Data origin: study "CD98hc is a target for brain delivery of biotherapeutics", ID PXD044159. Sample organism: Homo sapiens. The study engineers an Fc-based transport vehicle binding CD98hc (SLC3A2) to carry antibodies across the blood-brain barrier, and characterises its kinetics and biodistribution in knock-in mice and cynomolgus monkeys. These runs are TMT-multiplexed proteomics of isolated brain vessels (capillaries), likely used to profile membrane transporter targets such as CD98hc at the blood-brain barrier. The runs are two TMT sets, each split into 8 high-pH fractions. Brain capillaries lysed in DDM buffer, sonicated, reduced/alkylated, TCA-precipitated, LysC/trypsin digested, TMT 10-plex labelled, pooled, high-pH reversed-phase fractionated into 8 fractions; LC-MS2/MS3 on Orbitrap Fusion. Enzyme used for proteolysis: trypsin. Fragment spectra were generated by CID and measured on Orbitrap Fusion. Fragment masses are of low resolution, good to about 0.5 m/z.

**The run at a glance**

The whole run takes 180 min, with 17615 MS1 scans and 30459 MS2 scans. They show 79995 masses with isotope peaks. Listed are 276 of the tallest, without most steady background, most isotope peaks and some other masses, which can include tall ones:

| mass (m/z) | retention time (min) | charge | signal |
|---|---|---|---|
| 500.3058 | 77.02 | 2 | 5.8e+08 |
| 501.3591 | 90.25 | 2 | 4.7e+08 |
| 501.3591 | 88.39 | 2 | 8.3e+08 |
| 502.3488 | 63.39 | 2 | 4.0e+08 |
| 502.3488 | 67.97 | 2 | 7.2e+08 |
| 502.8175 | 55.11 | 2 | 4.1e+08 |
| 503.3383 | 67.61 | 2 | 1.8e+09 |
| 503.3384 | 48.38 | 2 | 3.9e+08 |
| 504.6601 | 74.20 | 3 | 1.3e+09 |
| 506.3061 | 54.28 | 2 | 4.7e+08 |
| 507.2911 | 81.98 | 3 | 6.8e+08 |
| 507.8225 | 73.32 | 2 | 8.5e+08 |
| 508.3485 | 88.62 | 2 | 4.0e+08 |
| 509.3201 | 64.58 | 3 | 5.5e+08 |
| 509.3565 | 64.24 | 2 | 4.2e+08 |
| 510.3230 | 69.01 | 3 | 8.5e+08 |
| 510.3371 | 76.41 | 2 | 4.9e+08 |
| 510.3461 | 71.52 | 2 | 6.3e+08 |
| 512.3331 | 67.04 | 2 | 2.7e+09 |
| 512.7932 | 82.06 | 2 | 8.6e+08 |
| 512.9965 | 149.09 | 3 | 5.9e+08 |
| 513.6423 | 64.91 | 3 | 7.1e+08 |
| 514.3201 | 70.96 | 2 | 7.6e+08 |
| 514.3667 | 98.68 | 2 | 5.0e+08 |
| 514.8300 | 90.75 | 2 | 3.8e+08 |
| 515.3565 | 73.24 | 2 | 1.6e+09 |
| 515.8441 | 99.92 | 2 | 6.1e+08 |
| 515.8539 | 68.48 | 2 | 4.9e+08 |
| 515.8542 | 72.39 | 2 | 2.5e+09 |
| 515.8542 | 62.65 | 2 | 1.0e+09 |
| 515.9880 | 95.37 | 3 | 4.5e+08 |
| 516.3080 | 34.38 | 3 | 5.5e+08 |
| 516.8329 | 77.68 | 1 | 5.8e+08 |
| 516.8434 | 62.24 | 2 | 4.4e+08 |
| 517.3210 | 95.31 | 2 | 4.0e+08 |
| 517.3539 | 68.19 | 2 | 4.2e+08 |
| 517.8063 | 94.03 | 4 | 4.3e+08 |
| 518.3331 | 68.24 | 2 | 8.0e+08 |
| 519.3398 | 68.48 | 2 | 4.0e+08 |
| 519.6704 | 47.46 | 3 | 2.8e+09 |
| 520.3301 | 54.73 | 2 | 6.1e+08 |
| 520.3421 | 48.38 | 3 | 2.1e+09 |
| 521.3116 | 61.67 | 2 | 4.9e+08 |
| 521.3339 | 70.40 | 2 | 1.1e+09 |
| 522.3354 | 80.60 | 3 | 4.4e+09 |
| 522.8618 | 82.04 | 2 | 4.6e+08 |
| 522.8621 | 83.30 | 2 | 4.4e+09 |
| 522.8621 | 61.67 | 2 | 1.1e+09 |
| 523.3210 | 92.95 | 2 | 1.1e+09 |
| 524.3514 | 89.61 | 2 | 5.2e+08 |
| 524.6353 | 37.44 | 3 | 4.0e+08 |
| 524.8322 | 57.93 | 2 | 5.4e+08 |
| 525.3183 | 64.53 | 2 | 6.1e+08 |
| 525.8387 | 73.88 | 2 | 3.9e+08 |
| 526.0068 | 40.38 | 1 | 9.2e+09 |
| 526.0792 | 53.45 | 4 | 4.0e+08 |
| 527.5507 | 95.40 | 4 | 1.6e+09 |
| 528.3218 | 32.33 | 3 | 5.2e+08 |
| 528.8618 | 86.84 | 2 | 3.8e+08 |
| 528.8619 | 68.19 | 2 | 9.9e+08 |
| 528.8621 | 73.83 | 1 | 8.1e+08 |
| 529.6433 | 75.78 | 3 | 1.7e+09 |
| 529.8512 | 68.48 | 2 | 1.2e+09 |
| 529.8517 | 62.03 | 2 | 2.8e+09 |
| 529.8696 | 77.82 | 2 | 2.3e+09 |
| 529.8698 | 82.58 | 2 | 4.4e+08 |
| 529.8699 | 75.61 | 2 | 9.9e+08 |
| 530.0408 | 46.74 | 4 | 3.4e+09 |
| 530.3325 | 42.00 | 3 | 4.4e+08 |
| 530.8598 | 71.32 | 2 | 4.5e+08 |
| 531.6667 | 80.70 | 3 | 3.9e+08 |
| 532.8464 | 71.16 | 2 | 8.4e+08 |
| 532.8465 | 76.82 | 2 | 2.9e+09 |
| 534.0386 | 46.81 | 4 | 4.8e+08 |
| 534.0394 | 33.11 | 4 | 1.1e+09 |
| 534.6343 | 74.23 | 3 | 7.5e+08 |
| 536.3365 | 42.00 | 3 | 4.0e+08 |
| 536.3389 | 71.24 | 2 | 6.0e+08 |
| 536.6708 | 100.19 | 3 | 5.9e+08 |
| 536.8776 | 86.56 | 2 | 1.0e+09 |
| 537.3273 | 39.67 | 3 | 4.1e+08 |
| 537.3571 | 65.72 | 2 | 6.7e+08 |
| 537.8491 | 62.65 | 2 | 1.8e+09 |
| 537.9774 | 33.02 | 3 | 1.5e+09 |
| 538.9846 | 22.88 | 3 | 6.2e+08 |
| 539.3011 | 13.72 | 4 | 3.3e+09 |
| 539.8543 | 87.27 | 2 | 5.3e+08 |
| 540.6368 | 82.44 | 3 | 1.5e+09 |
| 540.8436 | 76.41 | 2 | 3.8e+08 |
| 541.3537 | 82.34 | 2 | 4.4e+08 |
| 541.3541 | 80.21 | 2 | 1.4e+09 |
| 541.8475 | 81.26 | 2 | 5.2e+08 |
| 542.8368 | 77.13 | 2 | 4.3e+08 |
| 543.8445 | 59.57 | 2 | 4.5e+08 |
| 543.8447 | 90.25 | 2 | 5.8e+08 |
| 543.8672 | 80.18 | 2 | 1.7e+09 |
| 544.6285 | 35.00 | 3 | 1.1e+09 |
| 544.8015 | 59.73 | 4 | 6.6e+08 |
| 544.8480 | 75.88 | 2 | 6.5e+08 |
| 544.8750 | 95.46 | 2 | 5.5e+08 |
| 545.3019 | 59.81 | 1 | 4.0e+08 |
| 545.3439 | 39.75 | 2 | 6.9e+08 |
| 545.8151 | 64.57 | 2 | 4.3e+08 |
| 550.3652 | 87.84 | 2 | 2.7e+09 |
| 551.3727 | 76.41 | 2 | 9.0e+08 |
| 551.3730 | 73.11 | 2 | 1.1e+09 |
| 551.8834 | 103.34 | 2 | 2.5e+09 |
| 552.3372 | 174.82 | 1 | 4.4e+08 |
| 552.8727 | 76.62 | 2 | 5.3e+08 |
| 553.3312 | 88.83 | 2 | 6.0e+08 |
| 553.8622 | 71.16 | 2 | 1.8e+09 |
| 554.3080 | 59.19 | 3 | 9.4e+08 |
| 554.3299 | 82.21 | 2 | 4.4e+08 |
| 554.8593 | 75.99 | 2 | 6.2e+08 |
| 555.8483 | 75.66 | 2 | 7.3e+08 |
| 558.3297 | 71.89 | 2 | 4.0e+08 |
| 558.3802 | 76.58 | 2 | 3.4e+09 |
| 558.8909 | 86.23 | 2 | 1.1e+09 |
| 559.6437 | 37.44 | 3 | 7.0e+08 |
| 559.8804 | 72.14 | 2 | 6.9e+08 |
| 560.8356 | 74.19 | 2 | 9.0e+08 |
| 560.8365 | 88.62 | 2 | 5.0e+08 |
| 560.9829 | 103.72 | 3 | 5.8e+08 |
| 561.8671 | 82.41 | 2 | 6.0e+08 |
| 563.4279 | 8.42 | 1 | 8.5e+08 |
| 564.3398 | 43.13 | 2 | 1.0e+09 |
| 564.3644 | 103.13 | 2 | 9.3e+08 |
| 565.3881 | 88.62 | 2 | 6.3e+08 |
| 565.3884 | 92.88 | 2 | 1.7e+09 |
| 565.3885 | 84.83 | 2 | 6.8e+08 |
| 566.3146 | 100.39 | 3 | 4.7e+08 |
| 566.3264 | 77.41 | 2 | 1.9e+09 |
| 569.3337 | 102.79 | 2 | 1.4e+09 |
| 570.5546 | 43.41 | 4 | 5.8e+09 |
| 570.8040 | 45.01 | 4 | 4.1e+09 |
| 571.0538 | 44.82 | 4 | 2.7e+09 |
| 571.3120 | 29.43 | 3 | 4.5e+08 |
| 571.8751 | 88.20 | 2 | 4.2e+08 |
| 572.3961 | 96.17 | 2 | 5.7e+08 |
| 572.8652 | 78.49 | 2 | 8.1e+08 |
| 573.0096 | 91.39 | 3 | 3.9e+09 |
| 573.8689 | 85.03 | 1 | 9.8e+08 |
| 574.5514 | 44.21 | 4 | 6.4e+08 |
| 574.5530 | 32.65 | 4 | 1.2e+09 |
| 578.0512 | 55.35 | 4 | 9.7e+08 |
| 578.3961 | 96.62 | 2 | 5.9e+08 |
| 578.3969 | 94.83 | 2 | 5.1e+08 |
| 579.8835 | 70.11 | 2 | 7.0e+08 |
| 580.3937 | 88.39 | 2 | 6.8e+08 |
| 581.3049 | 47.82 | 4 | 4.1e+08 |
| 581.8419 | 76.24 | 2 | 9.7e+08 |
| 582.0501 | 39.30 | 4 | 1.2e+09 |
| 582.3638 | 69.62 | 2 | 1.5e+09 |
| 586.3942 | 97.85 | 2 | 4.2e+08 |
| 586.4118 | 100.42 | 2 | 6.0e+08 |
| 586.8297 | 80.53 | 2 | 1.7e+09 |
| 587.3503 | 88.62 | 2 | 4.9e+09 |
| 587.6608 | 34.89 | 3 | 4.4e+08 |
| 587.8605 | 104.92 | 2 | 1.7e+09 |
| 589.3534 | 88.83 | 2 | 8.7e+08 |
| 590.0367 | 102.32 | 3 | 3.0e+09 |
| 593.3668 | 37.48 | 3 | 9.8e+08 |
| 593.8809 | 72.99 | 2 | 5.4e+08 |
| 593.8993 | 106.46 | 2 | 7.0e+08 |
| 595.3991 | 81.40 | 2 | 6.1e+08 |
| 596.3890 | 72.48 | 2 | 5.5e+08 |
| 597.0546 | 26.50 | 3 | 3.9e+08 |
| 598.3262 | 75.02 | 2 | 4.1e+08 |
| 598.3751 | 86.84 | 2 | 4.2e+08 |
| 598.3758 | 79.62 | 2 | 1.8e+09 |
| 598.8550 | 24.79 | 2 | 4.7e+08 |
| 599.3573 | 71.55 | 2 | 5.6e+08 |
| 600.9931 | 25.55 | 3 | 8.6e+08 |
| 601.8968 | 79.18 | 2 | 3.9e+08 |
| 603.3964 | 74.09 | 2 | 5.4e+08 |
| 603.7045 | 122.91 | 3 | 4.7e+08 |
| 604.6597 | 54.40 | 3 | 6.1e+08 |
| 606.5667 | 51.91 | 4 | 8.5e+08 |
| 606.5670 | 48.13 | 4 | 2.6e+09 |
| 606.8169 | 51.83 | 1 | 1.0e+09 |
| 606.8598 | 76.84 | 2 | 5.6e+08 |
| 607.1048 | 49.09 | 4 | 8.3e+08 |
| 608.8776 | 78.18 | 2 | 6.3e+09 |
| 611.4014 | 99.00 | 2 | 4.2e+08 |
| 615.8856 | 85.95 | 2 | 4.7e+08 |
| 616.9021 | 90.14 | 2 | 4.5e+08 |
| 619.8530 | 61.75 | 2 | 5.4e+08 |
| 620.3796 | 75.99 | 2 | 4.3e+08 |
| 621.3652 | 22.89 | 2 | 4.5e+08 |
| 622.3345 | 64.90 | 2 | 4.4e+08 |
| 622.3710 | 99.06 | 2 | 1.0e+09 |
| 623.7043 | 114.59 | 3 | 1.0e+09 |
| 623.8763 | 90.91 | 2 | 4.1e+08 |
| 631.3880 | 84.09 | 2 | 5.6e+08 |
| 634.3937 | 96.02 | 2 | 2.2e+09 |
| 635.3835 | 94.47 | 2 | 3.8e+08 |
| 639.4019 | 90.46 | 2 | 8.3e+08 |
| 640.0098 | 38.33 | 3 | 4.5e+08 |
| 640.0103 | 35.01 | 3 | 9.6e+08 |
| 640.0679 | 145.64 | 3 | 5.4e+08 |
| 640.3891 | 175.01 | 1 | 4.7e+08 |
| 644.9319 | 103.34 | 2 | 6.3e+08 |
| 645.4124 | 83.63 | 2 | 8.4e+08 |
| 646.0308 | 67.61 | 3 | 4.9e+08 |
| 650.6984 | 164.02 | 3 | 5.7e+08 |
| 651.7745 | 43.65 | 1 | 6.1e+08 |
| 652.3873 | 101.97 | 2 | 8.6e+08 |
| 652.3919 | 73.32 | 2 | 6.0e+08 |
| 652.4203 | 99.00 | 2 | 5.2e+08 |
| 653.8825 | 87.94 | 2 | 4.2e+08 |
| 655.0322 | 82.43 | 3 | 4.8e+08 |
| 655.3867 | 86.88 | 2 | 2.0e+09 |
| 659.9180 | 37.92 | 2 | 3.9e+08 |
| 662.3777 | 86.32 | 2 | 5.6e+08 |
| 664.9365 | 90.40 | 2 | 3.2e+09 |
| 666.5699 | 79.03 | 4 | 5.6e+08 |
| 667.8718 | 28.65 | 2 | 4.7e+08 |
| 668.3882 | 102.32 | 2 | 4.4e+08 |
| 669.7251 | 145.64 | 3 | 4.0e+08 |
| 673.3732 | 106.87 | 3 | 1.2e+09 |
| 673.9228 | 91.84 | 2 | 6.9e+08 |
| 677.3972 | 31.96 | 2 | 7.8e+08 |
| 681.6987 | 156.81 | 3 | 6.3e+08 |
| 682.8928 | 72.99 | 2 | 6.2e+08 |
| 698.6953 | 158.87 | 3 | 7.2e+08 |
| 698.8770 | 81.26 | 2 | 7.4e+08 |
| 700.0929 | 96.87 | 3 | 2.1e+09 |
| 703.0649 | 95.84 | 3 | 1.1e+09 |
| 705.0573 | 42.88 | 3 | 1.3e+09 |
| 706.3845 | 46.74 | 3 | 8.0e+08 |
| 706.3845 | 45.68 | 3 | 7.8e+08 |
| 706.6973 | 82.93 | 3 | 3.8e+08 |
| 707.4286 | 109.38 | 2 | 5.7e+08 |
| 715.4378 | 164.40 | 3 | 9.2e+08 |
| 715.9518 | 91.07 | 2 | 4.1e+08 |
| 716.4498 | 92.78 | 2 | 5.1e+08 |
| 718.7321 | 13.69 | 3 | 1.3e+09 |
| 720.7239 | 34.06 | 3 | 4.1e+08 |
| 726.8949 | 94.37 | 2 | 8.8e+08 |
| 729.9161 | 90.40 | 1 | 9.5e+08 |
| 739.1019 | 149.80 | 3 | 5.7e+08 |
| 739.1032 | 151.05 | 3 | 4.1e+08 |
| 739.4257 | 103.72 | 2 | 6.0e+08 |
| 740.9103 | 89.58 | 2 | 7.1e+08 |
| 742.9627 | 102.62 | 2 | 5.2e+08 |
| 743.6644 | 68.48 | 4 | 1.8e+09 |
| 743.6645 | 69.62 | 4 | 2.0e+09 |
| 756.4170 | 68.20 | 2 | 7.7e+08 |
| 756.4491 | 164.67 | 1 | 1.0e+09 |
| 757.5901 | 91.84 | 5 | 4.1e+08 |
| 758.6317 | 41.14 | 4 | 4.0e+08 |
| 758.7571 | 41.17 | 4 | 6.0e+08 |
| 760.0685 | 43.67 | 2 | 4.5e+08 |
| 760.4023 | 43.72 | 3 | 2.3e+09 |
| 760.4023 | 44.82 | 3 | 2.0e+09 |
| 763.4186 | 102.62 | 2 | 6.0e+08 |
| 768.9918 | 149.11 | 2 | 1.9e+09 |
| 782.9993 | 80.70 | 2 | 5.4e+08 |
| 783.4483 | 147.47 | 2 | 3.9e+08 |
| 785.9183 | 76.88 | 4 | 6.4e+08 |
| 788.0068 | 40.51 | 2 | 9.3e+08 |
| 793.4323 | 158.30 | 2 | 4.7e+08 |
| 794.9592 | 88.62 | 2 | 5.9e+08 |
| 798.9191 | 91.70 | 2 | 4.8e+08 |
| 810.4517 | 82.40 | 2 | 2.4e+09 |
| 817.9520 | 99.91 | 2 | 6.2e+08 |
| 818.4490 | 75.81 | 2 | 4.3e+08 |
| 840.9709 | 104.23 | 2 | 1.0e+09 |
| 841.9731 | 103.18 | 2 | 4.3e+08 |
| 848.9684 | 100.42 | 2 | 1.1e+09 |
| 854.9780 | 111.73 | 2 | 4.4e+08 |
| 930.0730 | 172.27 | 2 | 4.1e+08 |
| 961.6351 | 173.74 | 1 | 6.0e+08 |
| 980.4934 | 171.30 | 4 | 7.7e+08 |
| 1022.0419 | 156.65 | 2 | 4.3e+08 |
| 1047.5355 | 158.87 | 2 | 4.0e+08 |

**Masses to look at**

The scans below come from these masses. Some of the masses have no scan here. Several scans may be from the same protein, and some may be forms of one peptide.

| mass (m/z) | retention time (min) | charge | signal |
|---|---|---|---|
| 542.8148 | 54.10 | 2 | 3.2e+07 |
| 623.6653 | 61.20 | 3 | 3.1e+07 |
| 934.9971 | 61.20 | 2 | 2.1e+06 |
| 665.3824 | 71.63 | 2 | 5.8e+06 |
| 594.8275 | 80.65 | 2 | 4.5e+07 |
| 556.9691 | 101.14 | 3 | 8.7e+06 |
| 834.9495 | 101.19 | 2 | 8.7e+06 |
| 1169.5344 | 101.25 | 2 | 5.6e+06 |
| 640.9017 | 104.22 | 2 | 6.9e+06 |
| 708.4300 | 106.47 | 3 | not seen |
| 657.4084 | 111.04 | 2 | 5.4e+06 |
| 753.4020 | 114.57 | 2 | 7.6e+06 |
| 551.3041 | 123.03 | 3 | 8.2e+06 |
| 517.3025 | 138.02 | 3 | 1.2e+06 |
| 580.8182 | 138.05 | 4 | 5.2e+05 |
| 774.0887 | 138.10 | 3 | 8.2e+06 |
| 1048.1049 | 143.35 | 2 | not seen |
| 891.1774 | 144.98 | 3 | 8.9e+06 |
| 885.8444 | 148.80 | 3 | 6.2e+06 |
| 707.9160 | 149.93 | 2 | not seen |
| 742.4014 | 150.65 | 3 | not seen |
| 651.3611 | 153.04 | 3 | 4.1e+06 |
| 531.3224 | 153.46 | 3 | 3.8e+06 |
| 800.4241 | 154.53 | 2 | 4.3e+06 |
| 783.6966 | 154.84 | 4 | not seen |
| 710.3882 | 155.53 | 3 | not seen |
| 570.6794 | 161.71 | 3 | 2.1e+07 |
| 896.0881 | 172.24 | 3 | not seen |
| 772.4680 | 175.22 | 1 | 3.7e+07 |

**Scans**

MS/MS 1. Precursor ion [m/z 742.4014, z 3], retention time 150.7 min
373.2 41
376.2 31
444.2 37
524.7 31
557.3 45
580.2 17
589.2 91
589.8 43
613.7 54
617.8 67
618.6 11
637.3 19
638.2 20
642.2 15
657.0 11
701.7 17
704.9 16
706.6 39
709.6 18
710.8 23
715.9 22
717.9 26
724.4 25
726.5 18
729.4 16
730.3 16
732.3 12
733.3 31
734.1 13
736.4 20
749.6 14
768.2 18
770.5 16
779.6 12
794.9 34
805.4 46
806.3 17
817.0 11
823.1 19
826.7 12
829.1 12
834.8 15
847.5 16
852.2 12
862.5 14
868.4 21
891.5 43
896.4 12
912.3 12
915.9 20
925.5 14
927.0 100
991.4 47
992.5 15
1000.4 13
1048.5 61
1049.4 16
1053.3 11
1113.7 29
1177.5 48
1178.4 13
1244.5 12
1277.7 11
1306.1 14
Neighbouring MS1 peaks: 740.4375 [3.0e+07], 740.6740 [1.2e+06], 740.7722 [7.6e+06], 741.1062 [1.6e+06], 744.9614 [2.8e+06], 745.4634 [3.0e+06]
Possible sequences:
1. [TMT6plex]-AASFQAWGPPSPELLAPTR: 99%
From: Cathepsin F (CTSF, Q9UBX1)
What each peak is: {"373.2": "y3", "444.2": "y4", "557.3": "y5", "589.2": "y11(2+)", "617.8": "y12(2+)", "704.9": "b12-18(2+)", "710.8": "y13(2+)", "736.4": "parent-18(3+)", "805.4": "b6", "806.3": "b6 iso1", "834.8": "b14(2+)", "891.5": "b15(2+)", "896.4": "y8", "927.0": "b16(2+)", "991.4": "b7", "992.5": "b7 iso1", "1048.5": "b8", "1049.4": "b8 iso1", "1177.5": "y11", "1178.4": "y11 iso1"}

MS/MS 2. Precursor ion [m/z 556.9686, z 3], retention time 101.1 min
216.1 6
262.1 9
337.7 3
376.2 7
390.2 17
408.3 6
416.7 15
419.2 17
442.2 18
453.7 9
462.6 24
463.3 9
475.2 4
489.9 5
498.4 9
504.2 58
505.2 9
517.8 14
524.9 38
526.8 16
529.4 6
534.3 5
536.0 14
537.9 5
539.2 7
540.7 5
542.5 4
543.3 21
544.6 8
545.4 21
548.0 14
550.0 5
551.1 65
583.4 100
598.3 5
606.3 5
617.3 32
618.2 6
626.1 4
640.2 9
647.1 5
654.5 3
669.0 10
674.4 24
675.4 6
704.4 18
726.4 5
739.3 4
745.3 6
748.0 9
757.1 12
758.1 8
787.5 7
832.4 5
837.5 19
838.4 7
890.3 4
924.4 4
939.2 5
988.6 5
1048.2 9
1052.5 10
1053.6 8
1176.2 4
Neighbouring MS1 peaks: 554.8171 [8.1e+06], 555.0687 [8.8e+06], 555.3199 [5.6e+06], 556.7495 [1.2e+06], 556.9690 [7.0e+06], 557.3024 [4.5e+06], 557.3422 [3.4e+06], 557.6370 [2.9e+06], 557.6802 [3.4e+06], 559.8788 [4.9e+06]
Possible sequences:
1. [TMT6plex]-LTVMYSQINGASR: 99%
From: E3 ubiquitin/ISG15 ligase TRIM25 (TRIM25, Q14258)
What each peak is: {"262.1": "y2", "390.2": "y4", "416.7": "y8(2+)", "419.2": "b5(2+)", "453.7": "b6-18(2+)", "462.6": "b6(2+)", "498.4": "y9(2+)", "504.2": "y5", "505.2": "y5 iso1", "517.8": "b7-18(2+)", "526.8": "b7(2+)", "543.3": "b3", "551.1": "parent-18(3+)", "583.4": "b8(2+)", "617.3": "y6", "618.2": "y6 iso1", "640.2": "b9(2+)", "669.0": "b10(2+)", "674.4": "b4", "675.4": "b4 iso1", "704.4": "b11(2+)", "745.3": "y7", "748.0": "b12(2+)", "832.4": "y8", "837.5": "b5", "838.4": "b5 iso1", "924.4": "b6", "1052.5": "b7", "1053.6": "b7 iso1"}

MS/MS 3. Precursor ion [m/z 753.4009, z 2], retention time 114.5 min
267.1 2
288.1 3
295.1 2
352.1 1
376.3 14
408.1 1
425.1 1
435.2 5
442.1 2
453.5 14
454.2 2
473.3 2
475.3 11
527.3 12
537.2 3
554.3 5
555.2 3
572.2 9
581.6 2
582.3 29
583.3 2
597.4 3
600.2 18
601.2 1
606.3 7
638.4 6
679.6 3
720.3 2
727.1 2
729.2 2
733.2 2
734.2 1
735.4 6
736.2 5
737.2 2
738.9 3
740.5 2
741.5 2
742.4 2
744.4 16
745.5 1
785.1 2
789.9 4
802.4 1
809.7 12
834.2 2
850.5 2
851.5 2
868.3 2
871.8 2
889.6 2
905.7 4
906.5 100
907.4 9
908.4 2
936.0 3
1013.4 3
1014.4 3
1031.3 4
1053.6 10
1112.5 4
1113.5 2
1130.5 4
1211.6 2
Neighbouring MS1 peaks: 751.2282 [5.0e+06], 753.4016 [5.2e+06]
Possible sequences:
1. FFGTFPGNYVK[TMT6plex]: 99%
From: Sorbin and SH3 domain-containing protein 2 (SORBS2, O94875)
What each peak is: {"376.3": "y1", "435.2": "b4-18", "475.3": "y2", "527.3": "y7(2+)", "572.2": "a5", "582.3": "b5-18", "583.3": "b5-18 iso1", "600.2": "b5", "601.2": "b5 iso1", "606.3": "y9(2+)", "638.4": "y3", "735.4": "y4-17", "744.4": "parent-18(2+)", "868.3": "b8", "906.5": "y6", "907.4": "y6 iso1", "1013.4": "b9-18", "1014.4": "b9-17", "1031.3": "b9", "1053.6": "y7", "1112.5": "b10-18", "1130.5": "b10", "1211.6": "y9"}

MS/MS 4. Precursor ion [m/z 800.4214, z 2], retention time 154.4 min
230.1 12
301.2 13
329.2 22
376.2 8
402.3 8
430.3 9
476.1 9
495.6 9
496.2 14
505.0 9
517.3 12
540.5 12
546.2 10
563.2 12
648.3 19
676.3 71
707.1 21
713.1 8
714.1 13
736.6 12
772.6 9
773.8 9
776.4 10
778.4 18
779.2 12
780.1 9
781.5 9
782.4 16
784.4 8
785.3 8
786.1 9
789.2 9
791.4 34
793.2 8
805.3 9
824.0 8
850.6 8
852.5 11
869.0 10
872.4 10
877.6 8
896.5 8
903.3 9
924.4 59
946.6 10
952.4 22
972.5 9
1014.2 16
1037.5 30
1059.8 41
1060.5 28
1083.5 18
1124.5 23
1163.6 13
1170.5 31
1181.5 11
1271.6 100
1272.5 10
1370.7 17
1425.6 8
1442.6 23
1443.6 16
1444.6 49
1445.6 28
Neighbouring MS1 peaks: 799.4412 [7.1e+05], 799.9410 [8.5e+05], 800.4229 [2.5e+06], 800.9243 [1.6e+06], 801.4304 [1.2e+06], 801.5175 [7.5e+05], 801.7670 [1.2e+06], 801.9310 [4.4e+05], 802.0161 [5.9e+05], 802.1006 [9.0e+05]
Possible sequences:
1. [TMT6plex]-VTSMFELSGPFR: 99%
From: Dedicator of cytokinesis protein 6 (DOCK6, Q96HP0)
What each peak is: {"301.2": "a1", "329.2": "b1", "402.3": "a2", "430.3": "b2", "476.1": "y4", "517.3": "b3", "546.2": "y5-17", "563.2": "y5", "648.3": "b4", "676.3": "y6", "791.4": "parent-18(2+)", "805.3": "y7", "924.4": "b6", "952.4": "y8", "1037.5": "b7", "1083.5": "y9", "1124.5": "b8", "1163.6": "b9-18", "1170.5": "y10", "1181.5": "b9", "1271.6": "y11", "1272.5": "y11 iso1", "1425.6": "b11"}

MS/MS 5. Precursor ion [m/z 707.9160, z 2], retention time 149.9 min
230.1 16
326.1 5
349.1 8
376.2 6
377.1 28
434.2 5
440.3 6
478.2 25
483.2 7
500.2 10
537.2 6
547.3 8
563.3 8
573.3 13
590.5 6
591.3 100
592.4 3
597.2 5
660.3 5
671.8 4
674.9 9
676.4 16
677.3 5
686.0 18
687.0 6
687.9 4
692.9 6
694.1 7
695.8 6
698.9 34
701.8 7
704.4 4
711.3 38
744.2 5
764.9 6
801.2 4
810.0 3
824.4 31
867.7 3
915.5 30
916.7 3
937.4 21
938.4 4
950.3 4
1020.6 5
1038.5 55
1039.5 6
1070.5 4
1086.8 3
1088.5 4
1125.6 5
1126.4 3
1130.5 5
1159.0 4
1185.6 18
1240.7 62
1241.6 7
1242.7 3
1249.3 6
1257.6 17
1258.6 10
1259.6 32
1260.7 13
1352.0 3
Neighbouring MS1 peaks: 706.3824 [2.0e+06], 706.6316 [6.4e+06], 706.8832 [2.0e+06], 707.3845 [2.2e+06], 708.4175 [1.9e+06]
Possible sequences:
1. [TMT6plex]-FTIIPNPLDR: 99%
From: Sarcoplasmic reticulum histidine-rich calcium-binding protein (HRC, P23327)
What each peak is: {"349.1": "a1", "377.1": "b1", "478.2": "b2", "483.2": "y4-17", "500.2": "y4", "563.3": "a3", "573.3": "b3-18", "591.3": "b3", "592.4": "b3 iso1", "597.2": "y5-17", "676.4": "a4", "698.9": "parent-18(2+)", "704.4": "b4", "711.3": "y6", "824.4": "y7", "915.5": "b6", "916.7": "b6 iso1", "937.4": "y8", "938.4": "y8 iso1", "1020.6": "y9-18", "1038.5": "y9", "1039.5": "y9 iso1", "1125.6": "b8", "1240.7": "b9", "1241.6": "b9 iso1"}

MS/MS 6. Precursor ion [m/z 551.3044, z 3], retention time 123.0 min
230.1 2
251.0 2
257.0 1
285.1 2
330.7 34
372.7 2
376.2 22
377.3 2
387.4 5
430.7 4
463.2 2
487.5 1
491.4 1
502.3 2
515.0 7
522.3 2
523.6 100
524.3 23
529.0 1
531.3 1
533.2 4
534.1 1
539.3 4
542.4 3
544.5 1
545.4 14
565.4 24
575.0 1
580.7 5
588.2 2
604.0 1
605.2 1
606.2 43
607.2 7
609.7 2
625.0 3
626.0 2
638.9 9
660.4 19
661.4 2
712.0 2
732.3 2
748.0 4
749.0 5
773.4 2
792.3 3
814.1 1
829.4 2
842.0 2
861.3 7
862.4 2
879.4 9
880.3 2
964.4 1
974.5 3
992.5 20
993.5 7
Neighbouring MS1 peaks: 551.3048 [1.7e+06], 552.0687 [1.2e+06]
Possible sequences:
1. [TMT6plex]-GGFDWSLHFK[TMT6plex]: 99%
From: Polypeptide N-acetylgalactosaminyltransferase 16 (GALNT16, Q8N428)
What each peak is: {"330.7": "y3(2+)", "376.2": "y1", "377.3": "y1 iso1", "387.4": "y4(2+)", "430.7": "y5(2+)", "523.6": "y6(2+) or y2", "545.4": "parent-18(3+)", "565.4": "b8(2+)", "606.2": "b4", "607.2": "b4 iso1", "638.9": "b9(2+)", "660.4": "y3", "661.4": "y3 iso1", "773.4": "y4", "792.3": "b5", "861.3": "b6-18", "862.4": "b6-18 iso1", "879.4": "b6", "880.3": "b6 iso1", "974.5": "b7-18", "992.5": "b7", "993.5": "b7 iso1"}

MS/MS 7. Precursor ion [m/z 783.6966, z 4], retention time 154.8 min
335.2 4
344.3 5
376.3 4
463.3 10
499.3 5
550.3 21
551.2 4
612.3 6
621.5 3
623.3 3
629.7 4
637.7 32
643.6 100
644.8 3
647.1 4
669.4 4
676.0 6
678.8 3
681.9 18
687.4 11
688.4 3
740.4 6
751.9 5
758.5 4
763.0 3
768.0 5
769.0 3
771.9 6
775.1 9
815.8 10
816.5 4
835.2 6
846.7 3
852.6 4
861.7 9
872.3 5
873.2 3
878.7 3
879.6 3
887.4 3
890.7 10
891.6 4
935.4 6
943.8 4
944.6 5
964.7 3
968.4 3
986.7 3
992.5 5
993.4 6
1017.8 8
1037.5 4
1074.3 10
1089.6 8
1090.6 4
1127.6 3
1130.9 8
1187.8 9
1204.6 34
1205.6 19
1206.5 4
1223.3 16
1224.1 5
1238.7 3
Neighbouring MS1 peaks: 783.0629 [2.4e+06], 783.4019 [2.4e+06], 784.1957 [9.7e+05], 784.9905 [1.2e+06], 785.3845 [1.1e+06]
Possible sequences:
1. [TMT6plex]-VAVIQFSDDPK[TMT6plex]VEFLLNAHSSK[TMT6plex]: 99%
From: Collagen alpha-3(VI) chain (COL6A3, P12111)
What each peak is: {"376.3": "y1", "463.3": "y2", "499.3": "b3", "550.3": "y3", "551.2": "y3 iso1", "612.3": "b4", "623.3": "y9(2+)", "637.7": "y13-18(3+) or y13-17(3+)", "643.6": "y13(3+)", "669.4": "y4-18", "681.9": "y14(3+)", "687.4": "y4", "688.4": "y4 iso1", "758.5": "y5", "861.7": "b19(3+)", "887.4": "b6", "890.7": "b20(3+)", "964.7": "y13(2+)", "1017.8": "b14(2+)", "1074.3": "b15(2+)", "1089.6": "b8", "1090.6": "b8 iso1", "1187.8": "b17(2+)", "1204.6": "b9", "1205.6": "b9 iso1", "1223.3": "b18(2+)"}

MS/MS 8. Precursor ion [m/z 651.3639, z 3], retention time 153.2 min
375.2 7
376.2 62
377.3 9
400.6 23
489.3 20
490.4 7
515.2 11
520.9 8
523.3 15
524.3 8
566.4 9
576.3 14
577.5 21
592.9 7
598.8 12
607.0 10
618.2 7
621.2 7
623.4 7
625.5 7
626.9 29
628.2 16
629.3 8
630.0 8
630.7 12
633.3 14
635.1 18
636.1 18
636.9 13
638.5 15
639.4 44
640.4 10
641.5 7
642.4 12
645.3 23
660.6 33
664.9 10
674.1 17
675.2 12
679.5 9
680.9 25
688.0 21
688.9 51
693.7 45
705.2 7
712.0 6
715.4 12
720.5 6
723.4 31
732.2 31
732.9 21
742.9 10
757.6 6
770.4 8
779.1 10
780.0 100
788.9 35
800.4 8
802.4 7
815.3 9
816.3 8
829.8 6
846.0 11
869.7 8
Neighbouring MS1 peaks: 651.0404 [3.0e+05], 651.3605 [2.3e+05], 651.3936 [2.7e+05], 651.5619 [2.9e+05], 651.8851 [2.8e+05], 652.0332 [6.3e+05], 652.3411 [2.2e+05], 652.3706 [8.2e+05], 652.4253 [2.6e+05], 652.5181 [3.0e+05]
Possible sequences:
1. [TMT6plex]-MC[Carbamidomethyl]PAIFAQEVSLK[TMT6plex]: 99%
From: PI-PLC X domain-containing protein 3 (PLCXD3, Q63HM9)
What each peak is: {"376.2": "y1", "377.3": "y1 iso1", "489.3": "y2", "490.4": "y2 iso1", "576.3": "y3", "618.2": "b3", "639.4": "b9(2+)", "688.9": "b10(2+)", "723.4": "b11-18(2+)", "732.2": "b11(2+)", "780.0": "b12-18(2+)", "788.9": "b12(2+)", "802.4": "b5"}

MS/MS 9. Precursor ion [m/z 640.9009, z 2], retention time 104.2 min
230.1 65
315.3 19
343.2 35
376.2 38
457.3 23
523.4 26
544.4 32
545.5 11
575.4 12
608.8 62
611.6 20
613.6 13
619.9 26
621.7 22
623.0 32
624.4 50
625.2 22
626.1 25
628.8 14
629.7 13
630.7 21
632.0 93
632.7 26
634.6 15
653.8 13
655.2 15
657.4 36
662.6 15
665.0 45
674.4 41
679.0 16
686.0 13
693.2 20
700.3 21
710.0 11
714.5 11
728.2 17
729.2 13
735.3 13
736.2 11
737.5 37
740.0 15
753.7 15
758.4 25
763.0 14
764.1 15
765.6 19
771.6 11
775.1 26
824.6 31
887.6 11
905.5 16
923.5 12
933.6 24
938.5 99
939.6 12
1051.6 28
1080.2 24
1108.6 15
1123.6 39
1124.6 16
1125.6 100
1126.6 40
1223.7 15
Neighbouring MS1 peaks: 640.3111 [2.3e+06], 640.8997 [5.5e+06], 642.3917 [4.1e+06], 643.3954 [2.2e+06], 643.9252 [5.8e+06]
Possible sequences:
1. [TMT6plex]-INSLTFK[TMT6plex]: 99%
From: Dedicator of cytokinesis protein 6 (DOCK6, Q96HP0)
What each peak is: {"315.3": "a1", "343.2": "b1", "376.2": "y1", "457.3": "b2", "523.4": "y2", "544.4": "b3", "545.5": "b3 iso1", "624.4": "y3", "625.2": "y3 iso1", "632.0": "parent-18(2+)", "657.4": "b4", "737.5": "y4", "758.4": "b5", "824.6": "y5", "887.6": "b6-18", "905.5": "b6", "938.5": "y6", "939.6": "y6 iso1"}

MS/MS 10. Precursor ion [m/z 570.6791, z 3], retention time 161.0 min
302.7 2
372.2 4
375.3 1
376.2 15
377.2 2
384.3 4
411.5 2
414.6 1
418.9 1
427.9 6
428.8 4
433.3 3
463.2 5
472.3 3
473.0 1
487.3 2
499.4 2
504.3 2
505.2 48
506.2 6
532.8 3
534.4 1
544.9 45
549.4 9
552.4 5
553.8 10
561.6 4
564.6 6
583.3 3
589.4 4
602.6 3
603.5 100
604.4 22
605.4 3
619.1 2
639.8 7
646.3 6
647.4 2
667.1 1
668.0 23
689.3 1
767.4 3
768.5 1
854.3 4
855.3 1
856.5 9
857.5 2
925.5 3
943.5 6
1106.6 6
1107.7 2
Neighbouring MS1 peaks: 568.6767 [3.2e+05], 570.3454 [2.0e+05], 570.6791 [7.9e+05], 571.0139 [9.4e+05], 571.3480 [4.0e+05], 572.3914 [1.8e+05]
Possible sequences:
1. [TMT6plex]-VGIFPISYVEK[TMT6plex]: 99%
From: Sorbin and SH3 domain-containing protein 2 (SORBS2, O94875)
What each peak is: {"302.7": "y3(2+)", "372.2": "b5(2+)", "376.2": "y1", "377.2": "y1 iso1", "384.3": "y4(2+)", "427.9": "y5(2+)", "463.2": "b7-18(2+)", "472.3": "b7(2+)", "505.2": "y2", "506.2": "y2 iso1", "532.8": "y7(2+)", "544.9": "b8-18(2+)", "553.8": "b8(2+)", "603.5": "b9(2+)", "646.3": "b4", "647.4": "b4 iso1", "668.0": "b10(2+)", "767.4": "y4", "768.5": "y4 iso1", "854.3": "y5", "855.3": "y5 iso1", "856.5": "b6", "857.5": "b6 iso1", "925.5": "b7-18", "943.5": "b7", "1106.6": "b8", "1107.7": "b8 iso1"}

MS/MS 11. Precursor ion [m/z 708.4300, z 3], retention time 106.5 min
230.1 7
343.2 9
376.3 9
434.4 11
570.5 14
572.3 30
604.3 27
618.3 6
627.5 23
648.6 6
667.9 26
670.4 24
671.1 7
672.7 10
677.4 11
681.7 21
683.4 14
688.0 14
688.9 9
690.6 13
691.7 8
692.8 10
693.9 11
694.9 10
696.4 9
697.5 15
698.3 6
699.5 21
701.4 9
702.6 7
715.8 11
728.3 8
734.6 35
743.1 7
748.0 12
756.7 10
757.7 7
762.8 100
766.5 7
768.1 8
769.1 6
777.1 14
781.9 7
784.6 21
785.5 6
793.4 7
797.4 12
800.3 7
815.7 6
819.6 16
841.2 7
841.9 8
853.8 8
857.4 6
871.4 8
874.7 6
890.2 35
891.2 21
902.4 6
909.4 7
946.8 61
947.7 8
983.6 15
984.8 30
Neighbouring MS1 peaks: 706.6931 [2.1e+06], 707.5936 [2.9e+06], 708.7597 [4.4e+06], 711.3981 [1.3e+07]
Possible sequences:
1. [TMT6plex]-LVINDLTYHVRPPK[TMT6plex]: 95%
From: Calcium uniporter protein, mitochondrial (MCU, Q8NE86)
What each peak is: {"343.2": "b1", "376.3": "y1", "570.5": "y3", "572.3": "b8-18(2+)", "670.4": "y9(2+)", "690.6": "b10-18(2+)", "699.5": "b10(2+)", "766.5": "b5-18", "784.6": "b5", "785.5": "b5 iso1", "874.7": "b13(2+)"}

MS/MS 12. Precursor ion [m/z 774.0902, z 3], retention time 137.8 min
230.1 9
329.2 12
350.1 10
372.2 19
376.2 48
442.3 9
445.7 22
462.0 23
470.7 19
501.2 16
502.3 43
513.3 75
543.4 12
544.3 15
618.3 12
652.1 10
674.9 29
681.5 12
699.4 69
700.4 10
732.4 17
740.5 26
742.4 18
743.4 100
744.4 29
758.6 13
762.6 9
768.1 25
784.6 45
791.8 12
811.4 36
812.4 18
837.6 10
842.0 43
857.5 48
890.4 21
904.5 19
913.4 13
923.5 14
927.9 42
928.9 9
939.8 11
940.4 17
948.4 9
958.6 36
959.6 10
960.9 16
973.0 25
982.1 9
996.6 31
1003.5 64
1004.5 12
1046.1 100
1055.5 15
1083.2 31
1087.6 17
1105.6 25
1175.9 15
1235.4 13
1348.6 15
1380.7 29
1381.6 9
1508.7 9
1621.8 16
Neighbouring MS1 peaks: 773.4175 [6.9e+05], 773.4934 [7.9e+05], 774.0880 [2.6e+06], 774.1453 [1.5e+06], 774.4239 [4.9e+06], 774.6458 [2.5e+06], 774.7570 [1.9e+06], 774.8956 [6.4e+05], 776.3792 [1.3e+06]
Possible sequences:
1. [TMT6plex]-VITSGGITFC[Carbamidomethyl]DQLWHK[TMT6plex]: 99%
From: Four and a half LIM domains protein 5 (FHL5, Q5TD97)
What each peak is: {"329.2": "b1", "350.1": "y3(2+)", "376.2": "y1", "442.3": "b2", "470.7": "y5(2+) or b8-18(2+)", "513.3": "y2", "543.4": "b3", "544.3": "b9-18(2+)", "699.4": "y3", "700.4": "y3 iso1", "732.4": "y9(2+)", "768.1": "parent-18(3+)", "811.4": "b13(2+)", "857.5": "b7", "904.5": "b14(2+)", "923.5": "y5-17", "939.8": "y14(2+)", "958.6": "b8", "959.6": "b8 iso1", "973.0": "b15(2+)", "996.6": "y15(2+)", "1055.5": "y6", "1087.6": "b9-18", "1105.6": "b9", "1380.7": "b11", "1381.6": "b11 iso1", "1508.7": "b12", "1621.8": "b13"}

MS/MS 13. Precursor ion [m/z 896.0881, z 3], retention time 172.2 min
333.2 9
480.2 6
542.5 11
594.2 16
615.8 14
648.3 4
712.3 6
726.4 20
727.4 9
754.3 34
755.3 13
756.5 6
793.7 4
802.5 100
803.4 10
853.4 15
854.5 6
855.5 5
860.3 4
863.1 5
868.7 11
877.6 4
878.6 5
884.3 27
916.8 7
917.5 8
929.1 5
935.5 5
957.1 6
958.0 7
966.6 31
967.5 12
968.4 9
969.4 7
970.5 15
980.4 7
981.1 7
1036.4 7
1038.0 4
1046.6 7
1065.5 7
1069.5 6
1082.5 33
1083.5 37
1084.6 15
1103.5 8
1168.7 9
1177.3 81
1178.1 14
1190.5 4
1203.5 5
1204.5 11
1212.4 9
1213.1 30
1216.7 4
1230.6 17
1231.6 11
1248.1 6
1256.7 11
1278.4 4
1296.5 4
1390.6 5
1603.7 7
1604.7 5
Possible sequences:
1. [TMT6plex]-FTTM[Oxidation]PFLFC[Carbamidomethyl]NVNDVC[Carbamidomethyl]NFASR with an M+1 precursor: 90%
From: Collagen alpha-3(IV) chain (COL4A3, Q01955)
What each peak is: {"333.2": "y3", "480.2": "y4", "542.5": "b7(2+)", "594.2": "y5", "615.8": "b8(2+)", "648.3": "y11(2+)", "726.4": "b4", "727.4": "b4 iso1", "754.3": "y6", "755.3": "y6 iso1", "802.5": "b11(2+)", "853.4": "y7", "854.5": "y7 iso1", "966.6": "b14(2+)", "968.4": "y8", "969.4": "y8 iso1", "970.5": "b6", "980.4": "y16(2+)", "1046.6": "b15(2+)", "1082.5": "y9", "1083.5": "b7", "1084.6": "b7 iso1", "1103.5": "b16(2+)", "1177.3": "b17(2+)", "1203.5": "b18-18(2+)", "1212.4": "b18(2+)", "1230.6": "b8", "1231.6": "b8 iso1", "1390.6": "b9", "1603.7": "b11", "1604.7": "b11 iso1"}

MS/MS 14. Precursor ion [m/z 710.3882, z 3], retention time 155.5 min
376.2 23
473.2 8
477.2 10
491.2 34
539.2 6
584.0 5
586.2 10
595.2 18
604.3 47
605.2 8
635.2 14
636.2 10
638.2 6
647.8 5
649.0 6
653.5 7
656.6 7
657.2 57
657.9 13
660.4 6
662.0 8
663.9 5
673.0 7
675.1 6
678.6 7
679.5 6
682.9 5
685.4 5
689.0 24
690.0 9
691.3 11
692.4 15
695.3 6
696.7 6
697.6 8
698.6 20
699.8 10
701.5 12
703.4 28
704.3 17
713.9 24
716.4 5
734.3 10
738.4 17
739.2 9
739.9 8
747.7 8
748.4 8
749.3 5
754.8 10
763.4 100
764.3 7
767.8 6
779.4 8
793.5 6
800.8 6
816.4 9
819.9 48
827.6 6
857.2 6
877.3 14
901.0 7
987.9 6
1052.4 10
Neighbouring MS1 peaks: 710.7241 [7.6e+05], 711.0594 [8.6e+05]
Possible sequences:
1. [TMT6plex]-AFFPNM[Oxidation]VNM[Oxidation]IVLDK[TMT6plex]: 99%
From: Protein-arginine deiminase type-2 (PADI2, Q9Y2J8)
What each peak is: {"376.2": "y1", "473.2": "y2-18", "491.2": "y2", "539.2": "y7(2+)", "595.2": "b3", "604.3": "y3", "605.2": "y3 iso1", "657.2": "b9(2+)", "685.4": "y4-18", "692.4": "b4", "703.4": "y4", "713.9": "b10(2+)", "763.4": "b11(2+)", "767.8": "y11(2+)", "816.4": "y5", "819.9": "b12(2+)", "877.3": "b13(2+)", "1052.4": "b7"}

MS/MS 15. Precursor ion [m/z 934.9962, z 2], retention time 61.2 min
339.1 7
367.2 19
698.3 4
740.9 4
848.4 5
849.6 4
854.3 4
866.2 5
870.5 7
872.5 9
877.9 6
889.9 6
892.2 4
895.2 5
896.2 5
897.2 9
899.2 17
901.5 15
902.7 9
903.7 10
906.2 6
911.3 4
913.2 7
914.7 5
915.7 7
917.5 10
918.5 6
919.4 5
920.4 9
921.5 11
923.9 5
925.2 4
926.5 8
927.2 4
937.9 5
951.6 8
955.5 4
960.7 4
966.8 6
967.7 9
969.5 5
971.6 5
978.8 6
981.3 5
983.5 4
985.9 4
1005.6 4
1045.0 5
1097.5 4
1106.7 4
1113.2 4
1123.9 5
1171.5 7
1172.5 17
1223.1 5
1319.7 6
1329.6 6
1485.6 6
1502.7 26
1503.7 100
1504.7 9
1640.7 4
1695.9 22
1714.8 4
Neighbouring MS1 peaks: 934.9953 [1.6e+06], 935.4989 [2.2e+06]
Possible sequences:
1. [TMT6plex]-HPSFPTTQQLNVDR: 90%
From: Nidogen-2 (NID2, Q14112)
What each peak is: {"339.1": "a1", "367.2": "b1", "698.3": "b4", "854.3": "y7-18", "872.5": "y7", "955.5": "y8-18", "969.5": "a7", "1097.5": "a8", "1171.5": "y10", "1485.6": "y13-17", "1502.7": "y13"}

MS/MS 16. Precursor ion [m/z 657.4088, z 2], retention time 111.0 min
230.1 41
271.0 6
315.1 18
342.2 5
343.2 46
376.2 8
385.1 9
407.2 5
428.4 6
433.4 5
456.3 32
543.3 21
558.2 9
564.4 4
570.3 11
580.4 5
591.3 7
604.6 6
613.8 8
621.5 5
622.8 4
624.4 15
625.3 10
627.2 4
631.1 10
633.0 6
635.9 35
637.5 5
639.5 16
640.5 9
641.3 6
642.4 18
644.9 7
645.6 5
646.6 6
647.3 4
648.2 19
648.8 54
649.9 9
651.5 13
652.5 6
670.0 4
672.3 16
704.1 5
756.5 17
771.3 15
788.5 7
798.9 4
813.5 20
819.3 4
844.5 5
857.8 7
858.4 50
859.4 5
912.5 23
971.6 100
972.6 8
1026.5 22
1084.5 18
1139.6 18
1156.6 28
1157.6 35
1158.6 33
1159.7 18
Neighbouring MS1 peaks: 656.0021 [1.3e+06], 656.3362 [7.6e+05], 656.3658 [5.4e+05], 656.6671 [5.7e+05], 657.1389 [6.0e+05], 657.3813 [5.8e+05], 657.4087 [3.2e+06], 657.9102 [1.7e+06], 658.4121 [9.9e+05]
Possible sequences:
1. [TMT6plex]-ILSVNGVNLR: 99%
From: Disks large homolog 3 (DLG3, Q92796)
What each peak is: {"315.1": "a1", "343.2": "b1", "385.1": "y3-17", "428.4": "a2", "456.3": "b2", "543.3": "b3", "558.2": "y5", "624.4": "b4-18", "642.4": "b4", "648.8": "parent-18(2+)", "672.3": "y6", "756.5": "b5", "771.3": "y7", "813.5": "b6", "858.4": "y8", "859.4": "y8 iso1", "912.5": "b7", "971.6": "y9", "972.6": "y9 iso1", "1026.5": "b8", "1139.6": "b9"}

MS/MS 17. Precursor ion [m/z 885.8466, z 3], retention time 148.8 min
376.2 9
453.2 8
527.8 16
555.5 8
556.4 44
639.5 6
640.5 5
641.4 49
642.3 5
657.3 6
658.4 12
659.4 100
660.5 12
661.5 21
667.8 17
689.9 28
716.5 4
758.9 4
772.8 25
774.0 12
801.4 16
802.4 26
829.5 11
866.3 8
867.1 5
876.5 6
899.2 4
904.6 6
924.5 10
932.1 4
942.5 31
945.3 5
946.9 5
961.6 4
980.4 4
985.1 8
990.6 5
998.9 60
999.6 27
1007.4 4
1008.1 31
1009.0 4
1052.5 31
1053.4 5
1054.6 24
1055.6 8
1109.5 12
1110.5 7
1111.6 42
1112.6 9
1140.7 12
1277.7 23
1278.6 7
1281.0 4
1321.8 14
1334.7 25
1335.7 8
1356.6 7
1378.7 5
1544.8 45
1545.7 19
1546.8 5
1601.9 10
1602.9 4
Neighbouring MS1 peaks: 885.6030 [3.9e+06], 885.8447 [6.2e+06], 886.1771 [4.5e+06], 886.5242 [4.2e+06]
Possible sequences:
1. [TMT6plex]-GPSGIP[Oxidation]GLQGPAGPIGPQGLP[Oxidation]GLK[TMT6plex]: 70%
From: Collagen alpha-2(VIII) chain (COL8A2, P25067), if the peptide is right
What each peak is: {"376.2": "y1", "453.2": "b3-18", "527.8": "y8(2+)", "555.5": "b10(2+)", "556.4": "y9(2+)", "639.5": "b12(2+)", "641.4": "b5", "659.4": "y4", "660.5": "y4 iso1", "661.5": "y11(2+)", "667.8": "b13(2+)", "689.9": "y12(2+)", "772.8": "b15(2+)", "801.4": "b16(2+)", "802.4": "y15(2+)", "829.5": "y6", "866.3": "y16(2+)", "924.5": "b8", "942.5": "b19(2+)", "998.9": "b20(2+)", "1008.1": "y19(2+)", "1052.5": "b9", "1053.4": "b9 iso1", "1054.6": "y8", "1109.5": "b10", "1110.5": "b10 iso1", "1111.6": "y9", "1112.6": "y9 iso1", "1140.7": "b23(2+)", "1277.7": "b12", "1278.6": "b12 iso1", "1321.8": "y11", "1334.7": "b13", "1335.7": "b13 iso1", "1378.7": "y12", "1544.8": "b15", "1545.7": "b15 iso1", "1601.9": "b16", "1602.9": "b16 iso1"}

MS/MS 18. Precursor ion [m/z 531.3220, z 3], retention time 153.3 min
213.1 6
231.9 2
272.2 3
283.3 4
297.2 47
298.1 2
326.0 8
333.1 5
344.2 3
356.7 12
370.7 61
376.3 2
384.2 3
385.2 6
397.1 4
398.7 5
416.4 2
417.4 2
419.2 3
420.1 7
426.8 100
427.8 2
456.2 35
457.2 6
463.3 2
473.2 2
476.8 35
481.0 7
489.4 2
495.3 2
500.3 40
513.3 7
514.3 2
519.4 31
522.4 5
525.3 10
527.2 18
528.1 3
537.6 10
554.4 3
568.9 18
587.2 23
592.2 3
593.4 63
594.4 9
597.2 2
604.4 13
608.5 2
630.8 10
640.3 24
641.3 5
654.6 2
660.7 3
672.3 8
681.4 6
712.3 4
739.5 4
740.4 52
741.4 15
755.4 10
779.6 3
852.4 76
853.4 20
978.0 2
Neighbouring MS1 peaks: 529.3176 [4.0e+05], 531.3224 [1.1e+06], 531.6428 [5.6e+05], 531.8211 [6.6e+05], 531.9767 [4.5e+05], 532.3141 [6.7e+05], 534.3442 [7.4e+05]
Possible sequences:
1. [TMT6plex]-LLHFPDLAALPR: 99%
From: Transforming growth factor beta activator LRRC32 (LRRC32, Q14392)
What each peak is: {"272.2": "y2", "297.2": "b3(2+)", "370.7": "b4(2+)", "385.2": "y3", "419.2": "b5(2+)", "426.8": "y8(2+)", "456.2": "y4 or b2", "476.8": "b6(2+)", "500.3": "y9(2+)", "525.3": "parent-18(3+)", "527.2": "y5", "528.1": "y5 iso1", "568.9": "y10(2+) or b8(2+)", "593.4": "b3", "594.4": "b3 iso1", "604.4": "b9(2+)", "640.3": "y6", "641.3": "y6 iso1", "740.4": "b4", "741.4": "b4 iso1", "755.4": "y7", "852.4": "y8", "853.4": "y8 iso1"}

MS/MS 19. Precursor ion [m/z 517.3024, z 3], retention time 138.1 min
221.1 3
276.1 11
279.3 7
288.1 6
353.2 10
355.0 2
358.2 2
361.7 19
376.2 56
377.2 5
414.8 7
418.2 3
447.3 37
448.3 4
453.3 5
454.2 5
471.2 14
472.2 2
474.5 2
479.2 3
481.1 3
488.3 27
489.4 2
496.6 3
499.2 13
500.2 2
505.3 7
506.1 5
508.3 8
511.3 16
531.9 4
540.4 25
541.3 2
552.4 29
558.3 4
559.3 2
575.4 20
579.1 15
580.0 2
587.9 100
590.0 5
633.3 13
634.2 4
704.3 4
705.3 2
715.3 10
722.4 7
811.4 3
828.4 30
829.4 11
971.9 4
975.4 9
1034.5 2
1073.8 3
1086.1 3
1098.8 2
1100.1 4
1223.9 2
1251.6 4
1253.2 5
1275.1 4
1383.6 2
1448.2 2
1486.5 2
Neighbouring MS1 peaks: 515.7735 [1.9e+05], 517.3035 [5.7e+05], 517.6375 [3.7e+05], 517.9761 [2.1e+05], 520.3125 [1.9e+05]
Possible sequences:
1. QSGVVPFIFQAK[TMT6plex]: 99%
From: Collagen alpha-3(VI) chain (COL6A3, P12111)
What each peak is: {"276.1": "b6-18(2+) or b6-17(2+)", "288.1": "y3(2+)", "361.7": "y4(2+)", "376.2": "y1", "377.2": "y1 iso1", "414.8": "b8(2+)", "418.2": "y5(2+)", "447.3": "y2", "448.3": "y2 iso1", "471.2": "b5", "472.2": "b5 iso1", "488.3": "b9(2+)", "511.3": "parent-18(3+)", "540.4": "y7(2+)", "552.4": "b10(2+)", "558.3": "y3-17", "559.3": "y3-17 iso1", "575.4": "y3", "587.9": "b11(2+)", "590.0": "y8(2+)", "704.3": "y4-18", "705.3": "y4-18 iso1", "715.3": "b7", "722.4": "y4", "828.4": "b8", "829.4": "b8 iso1", "975.4": "b9"}

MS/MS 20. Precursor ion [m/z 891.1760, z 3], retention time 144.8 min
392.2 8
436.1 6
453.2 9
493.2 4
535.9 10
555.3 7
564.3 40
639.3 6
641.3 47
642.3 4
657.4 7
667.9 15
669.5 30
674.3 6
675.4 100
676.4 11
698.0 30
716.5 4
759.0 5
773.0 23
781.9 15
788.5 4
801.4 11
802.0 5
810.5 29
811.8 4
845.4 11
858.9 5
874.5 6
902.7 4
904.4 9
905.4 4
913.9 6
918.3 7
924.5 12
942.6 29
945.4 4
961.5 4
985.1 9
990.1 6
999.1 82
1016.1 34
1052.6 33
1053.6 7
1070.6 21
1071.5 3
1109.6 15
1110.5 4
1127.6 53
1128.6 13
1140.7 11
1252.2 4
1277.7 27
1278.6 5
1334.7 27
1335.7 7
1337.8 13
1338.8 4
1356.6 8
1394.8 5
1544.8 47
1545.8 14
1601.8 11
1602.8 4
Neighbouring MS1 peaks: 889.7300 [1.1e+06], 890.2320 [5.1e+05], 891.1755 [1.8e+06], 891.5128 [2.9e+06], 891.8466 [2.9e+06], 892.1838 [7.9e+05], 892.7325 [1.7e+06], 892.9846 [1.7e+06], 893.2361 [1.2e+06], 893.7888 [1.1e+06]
Possible sequences:
1. [TMT6plex]-GPSGIP[Oxidation]GLQGPAGPIGP[Oxidation]QGLP[Oxidation]GLK[TMT6plex]: 40%
From: Collagen alpha-2(VIII) chain (COL8A2, P25067), if the peptide is right
What each peak is: {"453.2": "b3-18", "535.9": "y8(2+)", "564.3": "y9(2+)", "639.3": "b12(2+)", "641.3": "b5", "667.9": "b13(2+)", "669.5": "y11(2+)", "698.0": "y12(2+)", "716.5": "b14(2+)", "773.0": "b15(2+)", "781.9": "y14(2+)", "801.4": "b16(2+)", "810.5": "y15(2+)", "874.5": "y16(2+)", "924.5": "b8", "1016.1": "y19(2+)", "1052.6": "b9", "1070.6": "y8", "1071.5": "y8 iso1", "1109.6": "b10", "1110.5": "b10 iso1", "1127.6": "y9", "1128.6": "y9 iso1", "1277.7": "b12", "1278.6": "b12 iso1", "1334.7": "b13", "1335.7": "b13 iso1", "1337.8": "y11", "1338.8": "y11 iso1", "1394.8": "y12", "1544.8": "b15", "1545.8": "b15 iso1", "1601.8": "b16"}

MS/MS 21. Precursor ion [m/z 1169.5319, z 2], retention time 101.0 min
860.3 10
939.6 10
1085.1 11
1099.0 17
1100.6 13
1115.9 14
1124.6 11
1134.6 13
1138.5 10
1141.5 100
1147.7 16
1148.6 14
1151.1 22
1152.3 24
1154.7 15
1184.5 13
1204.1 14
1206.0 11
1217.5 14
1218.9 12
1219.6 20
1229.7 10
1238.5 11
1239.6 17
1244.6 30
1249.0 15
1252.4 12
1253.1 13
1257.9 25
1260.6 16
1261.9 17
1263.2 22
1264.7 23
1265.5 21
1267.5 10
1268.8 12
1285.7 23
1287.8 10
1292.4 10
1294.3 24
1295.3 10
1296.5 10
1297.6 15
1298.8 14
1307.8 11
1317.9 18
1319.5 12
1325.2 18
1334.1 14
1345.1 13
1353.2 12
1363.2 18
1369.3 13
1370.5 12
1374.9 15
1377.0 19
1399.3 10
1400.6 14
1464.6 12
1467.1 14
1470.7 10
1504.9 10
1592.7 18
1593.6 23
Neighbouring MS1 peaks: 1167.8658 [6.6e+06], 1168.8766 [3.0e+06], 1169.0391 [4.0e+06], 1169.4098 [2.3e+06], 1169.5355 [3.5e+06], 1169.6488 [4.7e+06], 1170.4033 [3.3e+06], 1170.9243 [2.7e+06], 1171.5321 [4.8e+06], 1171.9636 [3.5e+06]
Possible sequences: no reliable match

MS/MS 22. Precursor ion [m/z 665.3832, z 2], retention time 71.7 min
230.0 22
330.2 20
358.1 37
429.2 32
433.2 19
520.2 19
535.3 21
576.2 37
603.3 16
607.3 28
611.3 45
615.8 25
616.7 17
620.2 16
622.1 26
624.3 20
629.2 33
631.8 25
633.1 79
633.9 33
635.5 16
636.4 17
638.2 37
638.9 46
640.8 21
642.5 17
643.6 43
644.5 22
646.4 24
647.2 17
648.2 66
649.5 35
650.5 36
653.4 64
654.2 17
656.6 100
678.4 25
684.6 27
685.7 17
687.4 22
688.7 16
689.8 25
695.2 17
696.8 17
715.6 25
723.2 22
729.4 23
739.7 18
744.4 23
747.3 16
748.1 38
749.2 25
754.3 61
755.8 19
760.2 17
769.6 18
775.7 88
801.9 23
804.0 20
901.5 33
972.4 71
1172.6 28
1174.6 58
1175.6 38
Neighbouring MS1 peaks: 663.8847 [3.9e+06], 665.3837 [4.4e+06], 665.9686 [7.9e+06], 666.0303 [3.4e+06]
Possible sequences:
1. [TMT6plex]-QAFFSSGK[TMT6plex]: 98%
From: Carnitine O-palmitoyltransferase 1, muscle isoform (CPT1B, Q92523)
What each peak is: {"330.2": "a1", "358.1": "b1", "429.2": "b2", "433.2": "y2", "520.2": "y3", "576.2": "b3", "607.3": "y4", "656.6": "parent-18(2+)", "754.3": "y5", "901.5": "y6", "972.4": "y7"}

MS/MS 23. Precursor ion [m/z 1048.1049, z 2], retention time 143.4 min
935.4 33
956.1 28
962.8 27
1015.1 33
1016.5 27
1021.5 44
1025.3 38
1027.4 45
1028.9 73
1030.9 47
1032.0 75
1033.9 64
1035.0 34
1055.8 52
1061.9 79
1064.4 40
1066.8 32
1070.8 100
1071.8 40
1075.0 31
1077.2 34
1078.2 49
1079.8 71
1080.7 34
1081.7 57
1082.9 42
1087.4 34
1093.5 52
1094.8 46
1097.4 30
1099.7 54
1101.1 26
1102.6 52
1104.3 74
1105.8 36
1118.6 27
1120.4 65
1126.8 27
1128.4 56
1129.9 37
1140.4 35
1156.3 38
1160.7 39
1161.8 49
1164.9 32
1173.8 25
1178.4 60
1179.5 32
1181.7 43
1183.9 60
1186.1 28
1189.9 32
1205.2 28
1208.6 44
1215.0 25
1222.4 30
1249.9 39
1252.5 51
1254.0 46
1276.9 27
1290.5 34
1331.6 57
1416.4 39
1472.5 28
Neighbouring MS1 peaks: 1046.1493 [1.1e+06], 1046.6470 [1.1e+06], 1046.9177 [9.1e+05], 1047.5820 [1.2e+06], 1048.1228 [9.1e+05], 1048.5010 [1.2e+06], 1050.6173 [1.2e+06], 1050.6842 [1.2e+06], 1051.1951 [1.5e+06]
Possible sequences: no peptide assigned

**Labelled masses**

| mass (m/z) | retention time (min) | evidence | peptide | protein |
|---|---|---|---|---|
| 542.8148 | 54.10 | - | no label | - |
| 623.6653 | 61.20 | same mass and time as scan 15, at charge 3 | [TMT6plex]-HPSFPTTQQLNVDR | NID2 |
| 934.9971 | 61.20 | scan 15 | [TMT6plex]-HPSFPTTQQLNVDR | NID2 |
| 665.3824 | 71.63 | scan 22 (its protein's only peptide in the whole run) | [TMT6plex]-QAFFSSGK[TMT6plex] | CPT1B (rests on one peptide) |
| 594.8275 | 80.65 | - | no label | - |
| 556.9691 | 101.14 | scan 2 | [TMT6plex]-LTVMYSQINGASR | TRIM25 |
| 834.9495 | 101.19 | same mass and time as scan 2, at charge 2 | [TMT6plex]-LTVMYSQINGASR | TRIM25 |
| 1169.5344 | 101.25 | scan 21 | no label | - |
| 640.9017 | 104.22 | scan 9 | [TMT6plex]-INSLTFK[TMT6plex] | DOCK6 |
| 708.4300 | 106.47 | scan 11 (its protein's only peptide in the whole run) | [TMT6plex]-LVINDLTYHVRPPK[TMT6plex] | MCU (rests on one peptide) |
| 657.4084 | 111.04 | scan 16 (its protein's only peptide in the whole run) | [TMT6plex]-ILSVNGVNLR | DLG3 (rests on one peptide) |
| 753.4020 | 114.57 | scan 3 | FFGTFPGNYVK[TMT6plex] | SORBS2 |
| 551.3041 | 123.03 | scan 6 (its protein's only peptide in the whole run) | [TMT6plex]-GGFDWSLHFK[TMT6plex] | GALNT16 (rests on one peptide) |
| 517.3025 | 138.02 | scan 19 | QSGVVPFIFQAK[TMT6plex] | COL6A3 |
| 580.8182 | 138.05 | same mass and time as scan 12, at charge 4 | [TMT6plex]-VITSGGITFC[Carbamidomethyl]DQLWHK[TMT6plex] | FHL5 |
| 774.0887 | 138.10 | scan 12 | [TMT6plex]-VITSGGITFC[Carbamidomethyl]DQLWHK[TMT6plex] | FHL5 |
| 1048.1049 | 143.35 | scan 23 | no label | - |
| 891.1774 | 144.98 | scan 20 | [TMT6plex]-GPSGIP[Oxidation]GLQGPAGPIGP[Oxidation]QGLP[Oxidation]GLK[TMT6plex] (only a guess) | COL8A2, if the peptide is right |
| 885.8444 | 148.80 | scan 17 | [TMT6plex]-GPSGIP[Oxidation]GLQGPAGPIGPQGLP[Oxidation]GLK[TMT6plex] (uncertain) | COL8A2, if the peptide is right |
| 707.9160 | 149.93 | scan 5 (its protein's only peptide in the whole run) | [TMT6plex]-FTIIPNPLDR | HRC (rests on one peptide) |
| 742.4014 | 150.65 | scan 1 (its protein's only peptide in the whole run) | [TMT6plex]-AASFQAWGPPSPELLAPTR | CTSF (rests on one peptide) |
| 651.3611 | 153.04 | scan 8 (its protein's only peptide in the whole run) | [TMT6plex]-MC[Carbamidomethyl]PAIFAQEVSLK[TMT6plex] | PLCXD3 (rests on one peptide) |
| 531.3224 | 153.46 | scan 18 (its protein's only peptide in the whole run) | [TMT6plex]-LLHFPDLAALPR | LRRC32 (rests on one peptide) |
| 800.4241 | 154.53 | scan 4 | [TMT6plex]-VTSMFELSGPFR | DOCK6 |
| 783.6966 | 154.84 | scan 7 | [TMT6plex]-VAVIQFSDDPK[TMT6plex]VEFLLNAHSSK[TMT6plex] | COL6A3 |
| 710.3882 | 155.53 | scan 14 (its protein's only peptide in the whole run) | [TMT6plex]-AFFPNM[Oxidation]VNM[Oxidation]IVLDK[TMT6plex] | PADI2 (rests on one peptide) |
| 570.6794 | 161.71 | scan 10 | [TMT6plex]-VGIFPISYVEK[TMT6plex] | SORBS2 |
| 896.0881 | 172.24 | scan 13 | [TMT6plex]-FTTM[Oxidation]PFLFC[Carbamidomethyl]NVNDVC[Carbamidomethyl]NFASR with an M+1 precursor | COL4A3 |
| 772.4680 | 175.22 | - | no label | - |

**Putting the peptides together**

- Scans 3 and 10: 2 peptides of Sorbin and SH3 domain-containing protein 2 (SORBS2, O94875). These scans cover residues 909-919 and 1088-1098 of its 1100 residues.
- Scans 4 and 9: 2 peptides of Dedicator of cytokinesis protein 6 (DOCK6, Q96HP0). These scans cover residues 1093-1104 and 1306-1312 of its 2047 residues.
- Scans 7 and 19: 2 peptides of Collagen alpha-3(VI) chain (COL6A3, P12111). These scans cover residues 965-976 and 1271-1292 of its 3177 residues.